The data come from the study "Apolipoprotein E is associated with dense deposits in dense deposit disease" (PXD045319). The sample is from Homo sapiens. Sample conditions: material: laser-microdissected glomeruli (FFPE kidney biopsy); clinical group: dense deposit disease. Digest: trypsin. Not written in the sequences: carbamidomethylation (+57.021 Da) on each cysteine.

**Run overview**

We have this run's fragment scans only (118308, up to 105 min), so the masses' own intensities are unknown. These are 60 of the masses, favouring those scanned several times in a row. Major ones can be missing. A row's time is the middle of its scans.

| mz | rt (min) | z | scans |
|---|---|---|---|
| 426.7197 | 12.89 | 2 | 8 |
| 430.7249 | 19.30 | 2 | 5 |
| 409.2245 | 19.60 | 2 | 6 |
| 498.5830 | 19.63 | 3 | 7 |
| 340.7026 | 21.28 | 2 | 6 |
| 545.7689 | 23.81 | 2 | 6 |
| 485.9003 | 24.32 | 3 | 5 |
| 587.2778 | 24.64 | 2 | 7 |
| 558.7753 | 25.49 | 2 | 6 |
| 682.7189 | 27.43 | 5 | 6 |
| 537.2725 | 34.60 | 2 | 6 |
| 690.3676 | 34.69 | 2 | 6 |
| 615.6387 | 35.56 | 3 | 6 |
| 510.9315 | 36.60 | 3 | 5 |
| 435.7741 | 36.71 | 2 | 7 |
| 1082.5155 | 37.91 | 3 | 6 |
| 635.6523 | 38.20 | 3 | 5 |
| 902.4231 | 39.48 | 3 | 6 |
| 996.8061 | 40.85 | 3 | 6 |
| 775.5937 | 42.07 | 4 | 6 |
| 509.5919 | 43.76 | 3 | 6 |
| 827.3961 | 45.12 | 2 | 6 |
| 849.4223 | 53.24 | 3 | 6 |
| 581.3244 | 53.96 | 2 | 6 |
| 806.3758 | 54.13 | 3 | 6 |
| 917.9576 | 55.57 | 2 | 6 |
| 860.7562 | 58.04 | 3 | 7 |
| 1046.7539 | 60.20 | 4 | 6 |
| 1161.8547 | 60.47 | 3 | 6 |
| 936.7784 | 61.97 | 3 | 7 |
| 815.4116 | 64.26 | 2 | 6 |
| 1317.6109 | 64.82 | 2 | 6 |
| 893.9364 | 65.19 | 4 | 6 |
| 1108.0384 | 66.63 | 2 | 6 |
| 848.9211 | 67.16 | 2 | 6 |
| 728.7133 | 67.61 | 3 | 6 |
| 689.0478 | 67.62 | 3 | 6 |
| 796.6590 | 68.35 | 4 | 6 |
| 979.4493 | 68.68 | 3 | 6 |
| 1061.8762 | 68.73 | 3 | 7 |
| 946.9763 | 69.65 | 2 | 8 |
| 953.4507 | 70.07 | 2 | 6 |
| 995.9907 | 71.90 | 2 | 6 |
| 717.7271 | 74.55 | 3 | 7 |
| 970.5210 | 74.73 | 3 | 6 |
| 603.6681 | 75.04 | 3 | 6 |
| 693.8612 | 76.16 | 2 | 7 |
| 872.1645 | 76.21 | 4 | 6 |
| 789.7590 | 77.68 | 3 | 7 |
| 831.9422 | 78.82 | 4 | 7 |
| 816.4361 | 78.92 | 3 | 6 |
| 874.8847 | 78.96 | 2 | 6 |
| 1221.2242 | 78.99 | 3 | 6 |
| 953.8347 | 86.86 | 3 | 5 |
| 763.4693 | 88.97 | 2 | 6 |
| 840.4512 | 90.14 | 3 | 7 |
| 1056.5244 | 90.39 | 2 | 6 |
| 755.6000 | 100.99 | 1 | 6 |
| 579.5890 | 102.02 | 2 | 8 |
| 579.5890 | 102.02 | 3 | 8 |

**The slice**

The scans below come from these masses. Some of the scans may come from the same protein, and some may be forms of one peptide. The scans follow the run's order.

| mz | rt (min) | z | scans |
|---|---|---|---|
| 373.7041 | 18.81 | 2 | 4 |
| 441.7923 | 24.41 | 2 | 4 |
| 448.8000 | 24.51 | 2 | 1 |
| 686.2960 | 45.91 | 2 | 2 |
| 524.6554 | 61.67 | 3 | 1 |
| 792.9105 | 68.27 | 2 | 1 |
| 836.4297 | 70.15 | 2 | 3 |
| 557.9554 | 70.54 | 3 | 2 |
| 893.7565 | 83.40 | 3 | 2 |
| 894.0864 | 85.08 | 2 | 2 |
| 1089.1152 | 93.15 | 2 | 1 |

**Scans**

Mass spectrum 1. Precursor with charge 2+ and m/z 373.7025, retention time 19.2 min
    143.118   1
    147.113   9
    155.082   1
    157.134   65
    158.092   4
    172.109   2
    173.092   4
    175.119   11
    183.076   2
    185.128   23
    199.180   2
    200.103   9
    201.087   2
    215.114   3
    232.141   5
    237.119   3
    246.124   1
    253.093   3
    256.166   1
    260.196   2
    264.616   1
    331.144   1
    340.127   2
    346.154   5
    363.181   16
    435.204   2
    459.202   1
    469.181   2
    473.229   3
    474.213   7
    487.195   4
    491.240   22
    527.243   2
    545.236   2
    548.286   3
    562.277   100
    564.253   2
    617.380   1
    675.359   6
Match: ALAQMGR
Match probability: 99%
Source protein: Complement C3 (C3, P01024)
Peak labels: 157.13 a2 | 158.09 y1-NH3 | 172.11 internal AQ-CO | 175.12 y1 | 185.13 b2 | 200.10 internal AQ | 215.11 y2-NH3 | 232.14 y2 | 246.12 y4^2+ | 256.17 b3 | 331.14 internal AQM | 346.15 y3-NH3 | 363.18 y3 | 473.23 y4-H2O | 474.21 y4-NH3 | 491.24 y4 | 562.28 y5 | 675.36 y6

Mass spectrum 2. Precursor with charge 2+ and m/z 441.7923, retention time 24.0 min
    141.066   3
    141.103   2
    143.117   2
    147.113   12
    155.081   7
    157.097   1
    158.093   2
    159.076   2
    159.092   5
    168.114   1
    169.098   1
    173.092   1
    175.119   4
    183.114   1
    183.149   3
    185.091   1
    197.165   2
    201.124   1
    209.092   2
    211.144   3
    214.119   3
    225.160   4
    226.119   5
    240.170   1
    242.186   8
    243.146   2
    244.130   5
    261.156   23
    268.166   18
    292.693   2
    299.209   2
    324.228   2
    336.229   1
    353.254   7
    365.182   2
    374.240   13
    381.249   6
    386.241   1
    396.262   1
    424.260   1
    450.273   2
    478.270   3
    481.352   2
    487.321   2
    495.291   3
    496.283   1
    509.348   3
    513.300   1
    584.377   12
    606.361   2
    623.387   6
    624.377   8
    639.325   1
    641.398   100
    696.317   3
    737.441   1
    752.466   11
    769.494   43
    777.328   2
Match: LKGPLLNK
Match probability: 99%
Source protein: Complement C3 (C3, P01024)
Peak labels: 147.11 y1 | 155.08 internal GP | 183.15 internal PL-CO | 211.14 internal PL | 225.16 b2-NH3 | 242.19 b2 | 243.15 y2-H2O | 244.13 y2-NH3 | 261.16 y2 | 268.17 internal GPL | 292.69 y5^2+ | 299.21 b3 | 324.23 internal PLL | 374.24 y3 | 381.25 internal GPLL | 396.26 b4 | 481.35 a5 | 487.32 y4 | 509.35 b5 | 584.38 y5 | 624.38 y6-NH3 | 641.40 y6 | 752.47 y7-NH3 | 769.49 y7

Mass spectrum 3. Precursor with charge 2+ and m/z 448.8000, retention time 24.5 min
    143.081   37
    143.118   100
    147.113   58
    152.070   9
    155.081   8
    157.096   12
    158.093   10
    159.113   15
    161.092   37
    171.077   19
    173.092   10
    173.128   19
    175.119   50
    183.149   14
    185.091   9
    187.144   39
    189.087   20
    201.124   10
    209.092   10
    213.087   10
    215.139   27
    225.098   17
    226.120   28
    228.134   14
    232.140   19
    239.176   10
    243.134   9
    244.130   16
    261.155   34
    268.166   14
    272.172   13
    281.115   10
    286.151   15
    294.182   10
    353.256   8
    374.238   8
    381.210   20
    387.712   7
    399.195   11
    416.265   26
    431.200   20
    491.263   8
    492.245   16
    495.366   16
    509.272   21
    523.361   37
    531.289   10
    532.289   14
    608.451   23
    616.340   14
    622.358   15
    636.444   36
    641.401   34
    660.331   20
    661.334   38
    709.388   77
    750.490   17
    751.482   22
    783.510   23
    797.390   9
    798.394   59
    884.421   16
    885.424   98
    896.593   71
Against scan 2, this peptide measures about 14.02 Da heavier. The peaks in common include that scan's y1, y2, y3 and y6. Shifted by that mass: that scan's b5 to 523.36, y7 to 783.51.
Match: LK[Methyl]GPLLNK
Match probability: 90%
Source protein: Complement C3 (C3, P01024)
Peak labels: 147.11 y1 | 239.18 b2-NH3 | 244.13 y2-NH3 | 261.16 y2 | 374.24 y3 | 495.37 a5 | 523.36 b5 | 608.45 a6 | 636.44 b6 | 641.40 y6 | 750.49 b7 | 783.51 y7 | 896.59 p

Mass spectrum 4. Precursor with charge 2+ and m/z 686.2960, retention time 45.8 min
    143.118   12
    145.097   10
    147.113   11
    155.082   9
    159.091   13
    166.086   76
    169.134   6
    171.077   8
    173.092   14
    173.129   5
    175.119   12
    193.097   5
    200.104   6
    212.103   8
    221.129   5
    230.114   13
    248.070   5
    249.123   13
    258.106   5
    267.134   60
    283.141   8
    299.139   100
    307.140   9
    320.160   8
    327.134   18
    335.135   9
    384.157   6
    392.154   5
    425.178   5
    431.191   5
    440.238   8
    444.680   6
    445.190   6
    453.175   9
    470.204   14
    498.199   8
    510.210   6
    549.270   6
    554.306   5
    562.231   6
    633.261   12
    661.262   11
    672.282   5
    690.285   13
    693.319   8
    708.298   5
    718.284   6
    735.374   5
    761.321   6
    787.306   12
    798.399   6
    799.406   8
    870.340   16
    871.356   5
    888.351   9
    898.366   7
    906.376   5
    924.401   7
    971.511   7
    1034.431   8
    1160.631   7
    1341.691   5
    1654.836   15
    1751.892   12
Match: YYGGGYGSTQATF
Match probability: 99%
Source protein: Complement C3 (C3, P01024)
Peak labels: 145.10 internal AT-CO | 155.08 internal AT-H2O | 166.09 y1 | 173.09 internal AT | 200.10 internal QA | 212.10 internal TQ-H2O | 230.11 internal TQ | 249.12 y2-H2O | 267.13 y2 | 299.14 a2 | 320.16 y3-H2O | 327.13 b2 | 335.14 internal YGGG | 384.16 b3 | 470.20 a5 | 498.20 b5 | 549.27 y5-H2O | 661.26 b6 | 690.29 a7 | 693.32 y7-H2O | 718.28 b7 | 787.31 b8-H2O | 888.35 b9-H2O | 1034.43 b10

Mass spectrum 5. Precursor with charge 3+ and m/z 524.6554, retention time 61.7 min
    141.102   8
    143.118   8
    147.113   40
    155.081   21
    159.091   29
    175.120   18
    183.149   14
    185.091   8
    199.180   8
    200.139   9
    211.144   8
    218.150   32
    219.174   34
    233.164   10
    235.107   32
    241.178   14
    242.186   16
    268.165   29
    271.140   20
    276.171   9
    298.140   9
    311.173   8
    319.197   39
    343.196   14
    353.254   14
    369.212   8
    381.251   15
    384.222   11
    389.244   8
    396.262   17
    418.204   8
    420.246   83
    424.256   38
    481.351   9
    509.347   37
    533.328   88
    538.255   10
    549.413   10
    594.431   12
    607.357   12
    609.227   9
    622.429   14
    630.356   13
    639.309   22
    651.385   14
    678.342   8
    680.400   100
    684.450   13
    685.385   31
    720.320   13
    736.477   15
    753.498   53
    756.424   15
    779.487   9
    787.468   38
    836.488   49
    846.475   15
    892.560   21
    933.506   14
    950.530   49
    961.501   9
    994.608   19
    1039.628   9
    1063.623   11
Compared with scan 2, this peptide measures about 689.37 Da heavier. The peaks in common include that scan's b2, b4, b5 and y1. Shifted by that mass: that scan's y2 to 950.53 (y8 here), y3 to 1063.62 (y9 here).
Match: LKGPLLNK[Formyl]FLTTAK
Match probability: 90%
Source protein: Complement C3 (C3, P01024)
Peak labels: 141.10 b3-H2O^2+ | 147.11 y1 | 155.08 internal GP | 183.15 internal PL-CO | 200.14 y2-H2O | 211.14 internal PL | 218.15 y2 | 242.19 b2 | 268.17 internal GPL | 271.14 internal NK[Formyl] | 319.20 y3 | 381.25 internal GPLL | 384.22 internal LNK[Formyl] | 396.26 b4 | 420.25 y4 | 481.35 a5 | 509.35 b5 | 533.33 y5 | 594.43 a6 | 622.43 b6 | 680.40 y6 | 736.48 b7 | 836.49 y7 | 892.56 b8 | 933.51 y8-NH3 | 950.53 y8 | 1039.63 b9 | 1063.62 y9

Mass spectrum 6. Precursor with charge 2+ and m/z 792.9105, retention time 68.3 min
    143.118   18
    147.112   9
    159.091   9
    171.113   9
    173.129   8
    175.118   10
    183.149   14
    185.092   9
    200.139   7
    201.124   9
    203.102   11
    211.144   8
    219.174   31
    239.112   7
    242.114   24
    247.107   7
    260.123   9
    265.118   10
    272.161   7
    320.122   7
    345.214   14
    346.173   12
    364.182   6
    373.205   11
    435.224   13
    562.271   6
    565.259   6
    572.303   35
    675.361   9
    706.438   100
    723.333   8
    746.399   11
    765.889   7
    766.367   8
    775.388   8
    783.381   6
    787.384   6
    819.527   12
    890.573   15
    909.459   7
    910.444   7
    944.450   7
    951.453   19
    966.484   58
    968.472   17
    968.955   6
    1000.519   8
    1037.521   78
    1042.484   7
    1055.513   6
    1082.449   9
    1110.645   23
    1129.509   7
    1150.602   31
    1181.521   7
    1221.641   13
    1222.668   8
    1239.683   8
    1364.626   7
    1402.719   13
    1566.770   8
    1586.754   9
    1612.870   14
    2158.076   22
Against scan 1, this peptide measures about 838.42 Da heavier. Shared peaks include that scan's y1, y5 and y6.
Match: YTVAIAGYALAQMGR
Match probability: 99%
Source protein: Complement C3 (C3, P01024)
Peak labels: 175.12 y1 | 247.11 b2-H2O | 265.12 b2 | 272.16 internal TVA | 346.17 b3-H2O | 364.18 b3 | 435.22 b4 | 562.27 y5 | 675.36 y6 | 746.40 y7 | 909.46 y8 | 966.48 y9 | 1037.52 y10 | 1150.60 y11 | 1221.64 y12

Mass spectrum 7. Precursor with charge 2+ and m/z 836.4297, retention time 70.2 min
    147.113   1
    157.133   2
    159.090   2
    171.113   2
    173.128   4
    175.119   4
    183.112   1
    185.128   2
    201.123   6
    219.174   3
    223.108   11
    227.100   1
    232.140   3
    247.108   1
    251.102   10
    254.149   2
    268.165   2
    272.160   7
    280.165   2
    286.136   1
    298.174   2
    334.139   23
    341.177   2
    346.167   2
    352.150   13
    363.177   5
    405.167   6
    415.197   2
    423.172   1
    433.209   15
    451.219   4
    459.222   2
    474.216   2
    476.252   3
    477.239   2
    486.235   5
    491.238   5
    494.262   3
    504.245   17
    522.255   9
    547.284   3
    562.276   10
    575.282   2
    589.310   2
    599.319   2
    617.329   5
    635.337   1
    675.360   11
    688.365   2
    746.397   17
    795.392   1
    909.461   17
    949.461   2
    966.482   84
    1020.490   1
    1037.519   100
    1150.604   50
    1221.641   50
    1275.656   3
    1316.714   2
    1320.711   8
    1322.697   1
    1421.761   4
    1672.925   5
Compared with scan 6, the neutral mass is about 87.04 Da heavier. Shared peaks include scan 6's y5, y6, y7, y8, y9, y10, y11 and y12. Shifted by that mass: that scan's b2 to 352.15 (b3 here), b3 to 451.22 (b4 here), b4 to 522.26 (b5 here).
Match: SYTVAIAGYALAQMGR
Match probability: 99%
Source protein: Complement C3 (C3, P01024)
Peak labels: 157.13 internal AI-CO | 171.11 internal VA | 173.13 internal TV-CO | 175.12 y1 | 183.11 internal TV-H2O | 185.13 internal AI | 201.12 internal TV | 223.11 a2 | 232.14 y2 | 251.10 b2 | 254.15 internal TVA-H2O | 272.16 internal TVA | 334.14 b3-H2O | 352.15 b3 | 363.18 y3 | 433.21 b4-H2O | 451.22 b4 | 474.22 y4-NH3 | 491.24 y4 | 494.26 a5 | 504.25 b5-H2O | 522.26 b5 | 562.28 y5 | 617.33 b6-H2O | 635.34 b6 | 675.36 y6 | 688.37 b7-H2O | 746.40 y7 | 909.46 y8 | 949.46 y9-NH3 | 966.48 y9 | 1020.49 y10-NH3 | 1037.52 y10 | 1150.60 y11 | 1221.64 y12 | 1320.71 y13 | 1421.76 y14

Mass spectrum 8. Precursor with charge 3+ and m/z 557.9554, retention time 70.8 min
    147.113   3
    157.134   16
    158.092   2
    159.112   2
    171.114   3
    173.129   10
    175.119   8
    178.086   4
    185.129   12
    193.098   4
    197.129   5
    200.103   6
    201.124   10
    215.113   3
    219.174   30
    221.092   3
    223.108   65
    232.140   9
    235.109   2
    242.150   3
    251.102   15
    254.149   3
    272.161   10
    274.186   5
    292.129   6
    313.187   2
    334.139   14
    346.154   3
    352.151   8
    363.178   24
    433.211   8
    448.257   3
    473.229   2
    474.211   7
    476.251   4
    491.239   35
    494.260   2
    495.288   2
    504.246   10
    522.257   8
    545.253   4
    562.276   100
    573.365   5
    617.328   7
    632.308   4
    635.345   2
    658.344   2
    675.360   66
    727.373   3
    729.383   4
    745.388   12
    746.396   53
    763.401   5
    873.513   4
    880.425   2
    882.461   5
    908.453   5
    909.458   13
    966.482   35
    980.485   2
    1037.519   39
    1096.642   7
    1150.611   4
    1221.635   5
Same neutral mass as scan 7, in a different charge state. Recurring here: that scan's y5, y6, y7, y8, y9, y10, y11 and y12.
Match: SYTVAIAGYALAQMGR
Match probability: 99%
Source protein: Complement C3 (C3, P01024)
Peak labels: 157.13 internal AI-CO | 158.09 y1-NH3 | 171.11 internal VA | 173.13 internal TV-CO | 175.12 y1 | 185.13 internal AI | 193.10 internal GY-CO | 200.10 internal AQ | 201.12 internal TV | 215.11 y2-NH3 | 221.09 internal GY | 223.11 a2 | 232.14 y2 | 235.11 internal YA | 242.15 internal IAG | 251.10 b2 | 254.15 internal TVA-H2O | 272.16 internal TVA | 292.13 internal AGY | 313.19 internal LAQ | 334.14 b3-H2O | 346.15 y3-NH3 | 352.15 b3 | 363.18 y3 | 433.21 b4-H2O | 473.23 y4-H2O | 474.21 y4-NH3 | 491.24 y4 | 494.26 a5 | 504.25 b5-H2O | 522.26 b5 | 545.25 y5-NH3 | 562.28 y5 | 617.33 b6-H2O | 635.35 b6 | 675.36 y6 | 745.39 b8-H2O | 746.40 y7 | 763.40 b8 | 908.45 b9-H2O | 909.46 y8 | 966.48 y9 | 1037.52 y10 | 1150.61 y11 | 1221.64 y12

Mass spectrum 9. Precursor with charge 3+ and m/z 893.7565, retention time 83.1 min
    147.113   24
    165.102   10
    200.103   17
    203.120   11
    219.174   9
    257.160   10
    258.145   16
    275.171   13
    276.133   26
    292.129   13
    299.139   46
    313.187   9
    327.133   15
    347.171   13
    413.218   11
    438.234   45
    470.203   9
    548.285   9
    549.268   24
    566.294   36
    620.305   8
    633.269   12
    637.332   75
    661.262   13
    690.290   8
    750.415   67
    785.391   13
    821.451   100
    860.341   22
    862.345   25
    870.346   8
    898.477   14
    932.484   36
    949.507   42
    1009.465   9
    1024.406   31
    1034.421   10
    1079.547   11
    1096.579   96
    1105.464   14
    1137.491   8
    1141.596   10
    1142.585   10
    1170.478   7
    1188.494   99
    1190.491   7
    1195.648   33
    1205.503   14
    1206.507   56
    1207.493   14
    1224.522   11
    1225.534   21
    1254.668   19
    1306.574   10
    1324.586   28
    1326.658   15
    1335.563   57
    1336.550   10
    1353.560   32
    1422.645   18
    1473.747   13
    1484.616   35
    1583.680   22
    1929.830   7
Relative to scan 4, this peptide measures about 1307.67 Da heavier. The peaks in common include scan 4's b2, b6 and b10. Shifted by that mass: that scan's y1 to 1473.75 (y12 here).
Match: YYGGGYGSTQATFMVFQALAQYQK
Match probability: 99%
Source protein: Complement C3 (C3, P01024)
Peak labels: 147.11 y1 | 200.10 internal QA | 257.16 y2-H2O | 258.15 y2-NH3 | 275.17 y2 | 276.13 internal FQ | 292.13 internal QY | 299.14 a2 | 313.19 internal QAL | 327.13 b2 | 347.17 internal FQA | 438.23 y3 | 548.29 y4-H2O | 549.27 y4-NH3 | 566.29 y4 | 620.31 y5-NH3 | 633.27 a6 | 637.33 y5 | 661.26 b6 | 750.42 y6 | 821.45 y7 | 932.48 y8-NH3 | 949.51 y8 | 1034.42 b10 | 1079.55 y9-NH3 | 1096.58 y9 | 1105.46 b11 | 1188.49 b12-H2O | 1195.65 y10 | 1206.51 b12 | 1335.56 b13-H2O | 1336.55 b13-NH3 | 1473.75 y12 | 1484.62 b14 | 1583.68 b15

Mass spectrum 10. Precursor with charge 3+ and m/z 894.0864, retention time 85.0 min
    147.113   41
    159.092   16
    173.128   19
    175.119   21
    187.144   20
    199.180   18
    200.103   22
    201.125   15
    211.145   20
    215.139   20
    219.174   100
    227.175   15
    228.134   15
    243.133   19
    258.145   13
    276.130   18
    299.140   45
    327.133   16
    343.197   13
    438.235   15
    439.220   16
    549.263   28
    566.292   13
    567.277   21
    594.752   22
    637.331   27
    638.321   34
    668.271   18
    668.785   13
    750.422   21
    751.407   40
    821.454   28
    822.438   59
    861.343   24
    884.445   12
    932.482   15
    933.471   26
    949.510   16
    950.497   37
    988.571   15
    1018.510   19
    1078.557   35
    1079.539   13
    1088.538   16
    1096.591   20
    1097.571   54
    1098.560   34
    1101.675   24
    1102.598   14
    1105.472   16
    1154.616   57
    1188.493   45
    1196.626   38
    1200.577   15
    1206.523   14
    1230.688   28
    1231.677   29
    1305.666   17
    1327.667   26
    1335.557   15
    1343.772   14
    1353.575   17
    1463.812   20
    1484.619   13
Match: YYGGGYGSTQATFMVFQALAQYQ[Deamidated]K
Match probability: 45%
Other possibilities: YYGGGYGSTQATFMVFQALAQ[Deamidated]YQK - 45%
Source protein: Complement C3 (C3, P01024)
Peak labels for the first candidate: 147.11 y1 | 258.15 y2-H2O | 299.14 a2 | 327.13 b2 | 439.22 y3 | 567.28 y4 | 638.32 y5 | 751.41 y6 | 822.44 y7 | 933.47 y8-NH3 | 950.50 y8 | 1097.57 y9 | 1105.47 b11 | 1188.49 b12-H2O | 1196.63 y10 | 1206.52 b12 | 1327.67 y11 | 1335.56 b13-H2O | 1353.58 b13 | 1484.62 b14

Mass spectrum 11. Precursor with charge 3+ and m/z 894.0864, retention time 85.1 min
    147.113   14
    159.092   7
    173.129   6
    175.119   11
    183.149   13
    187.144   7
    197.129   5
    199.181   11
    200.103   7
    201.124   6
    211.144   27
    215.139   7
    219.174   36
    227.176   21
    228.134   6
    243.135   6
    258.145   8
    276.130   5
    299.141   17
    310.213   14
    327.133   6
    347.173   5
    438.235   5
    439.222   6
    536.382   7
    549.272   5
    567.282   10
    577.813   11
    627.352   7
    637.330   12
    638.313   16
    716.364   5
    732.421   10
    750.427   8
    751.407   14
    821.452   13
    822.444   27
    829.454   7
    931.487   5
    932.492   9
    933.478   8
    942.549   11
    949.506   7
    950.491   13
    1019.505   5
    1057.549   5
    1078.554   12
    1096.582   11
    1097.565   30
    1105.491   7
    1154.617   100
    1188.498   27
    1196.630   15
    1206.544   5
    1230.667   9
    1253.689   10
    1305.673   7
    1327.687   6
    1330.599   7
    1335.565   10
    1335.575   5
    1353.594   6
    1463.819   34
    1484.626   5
Relative to scan 9, the neutral mass is about 0.99 Da heavier. Recurring here: scan 9's b2, b14 and y1. Moved by the same mass: that scan's y3 to 439.22, y4 to 567.28, y5 to 638.31, y6 to 751.41, y7 to 822.44.
Match: YYGGGYGSTQATFMVFQALAQYQ[Deamidated]K
Match probability: 60%
Other possibilities: YYGGGYGSTQATFMVFQALAQ[Deamidated]YQK - 30%
Source protein: Complement C3 (C3, P01024)
Peak labels for the first candidate: 147.11 y1 | 258.15 y2-H2O | 299.14 a2 | 327.13 b2 | 347.17 internal FQA | 439.22 y3 | 549.27 y4-H2O | 567.28 y4 | 638.31 y5 | 751.41 y6 | 822.44 y7 | 933.48 y8-NH3 | 950.49 y8 | 1097.57 y9 | 1188.50 b12-H2O | 1196.63 y10 | 1327.69 y11 | 1335.57 b13-H2O | 1353.59 b13 | 1484.63 b14

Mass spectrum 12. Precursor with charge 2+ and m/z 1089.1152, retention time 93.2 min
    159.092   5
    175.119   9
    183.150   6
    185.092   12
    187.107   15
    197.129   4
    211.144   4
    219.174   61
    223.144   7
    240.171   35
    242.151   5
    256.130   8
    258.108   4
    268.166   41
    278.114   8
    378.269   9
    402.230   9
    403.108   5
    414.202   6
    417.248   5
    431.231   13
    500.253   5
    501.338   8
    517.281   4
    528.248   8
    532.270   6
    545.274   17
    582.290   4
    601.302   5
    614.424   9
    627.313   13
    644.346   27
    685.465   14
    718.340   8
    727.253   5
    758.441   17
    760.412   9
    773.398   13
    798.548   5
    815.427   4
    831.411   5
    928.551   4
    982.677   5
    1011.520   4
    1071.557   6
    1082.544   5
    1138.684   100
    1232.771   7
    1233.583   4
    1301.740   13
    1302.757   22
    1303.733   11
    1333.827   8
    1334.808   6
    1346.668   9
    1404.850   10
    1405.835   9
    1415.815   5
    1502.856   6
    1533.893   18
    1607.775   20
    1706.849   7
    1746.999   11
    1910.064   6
Match: [Delta:H(2)C(2)]-QLYNVEATSYALLALLQLK
Match probability: 90%
Source protein: Complement C3 (C3, P01024)
Peak labels: 240.17 a2 | 268.17 b2 | 414.20 b3-NH3 | 431.23 b3 | 501.34 y4 | 517.28 a4 | 528.25 b4-NH3 | 545.27 b4 | 614.42 y5 | 627.31 b5-NH3 | 644.35 b5 | 685.47 y6 | 758.44 y14-H2O^2+ | 773.40 b6 | 798.55 y7 | 982.68 y9 | 1232.77 y11 | 1333.83 y12 | 1404.85 y13 | 1533.89 y14 | 1747.00 y16 | 1910.06 y17

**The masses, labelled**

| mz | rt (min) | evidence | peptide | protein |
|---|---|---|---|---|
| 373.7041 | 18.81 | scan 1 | ALAQMGR | C3 |
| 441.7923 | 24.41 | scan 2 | LKGPLLNK | C3 |
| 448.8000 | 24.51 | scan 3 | LK[Methyl]GPLLNK | C3 |
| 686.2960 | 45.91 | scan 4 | YYGGGYGSTQATF | C3 |
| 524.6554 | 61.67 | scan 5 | LKGPLLNK[Formyl]FLTTAK | C3 |
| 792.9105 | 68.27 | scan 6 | YTVAIAGYALAQMGR | C3 |
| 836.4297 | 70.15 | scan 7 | SYTVAIAGYALAQMGR | C3 |
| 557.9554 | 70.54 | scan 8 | SYTVAIAGYALAQMGR | C3 |
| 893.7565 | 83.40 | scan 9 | YYGGGYGSTQATFMVFQALAQYQK | C3 |
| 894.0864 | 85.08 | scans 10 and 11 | YYGGGYGSTQATFMVFQALAQYQ[Deamidated]K (site uncertain) | C3 |
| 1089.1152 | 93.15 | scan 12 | [Delta:H(2)C(2)]-QLYNVEATSYALLALLQLK | C3 |

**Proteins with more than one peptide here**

- Scans 1, 2, 3, 4, 5, 6, 7, 8, 9, 10, 11 and 12: 8 peptides of Complement C3 (C3, P01024). These scans cover residues 1186-1215, 1226-1244 and 1261-1284 of its 1663 residues.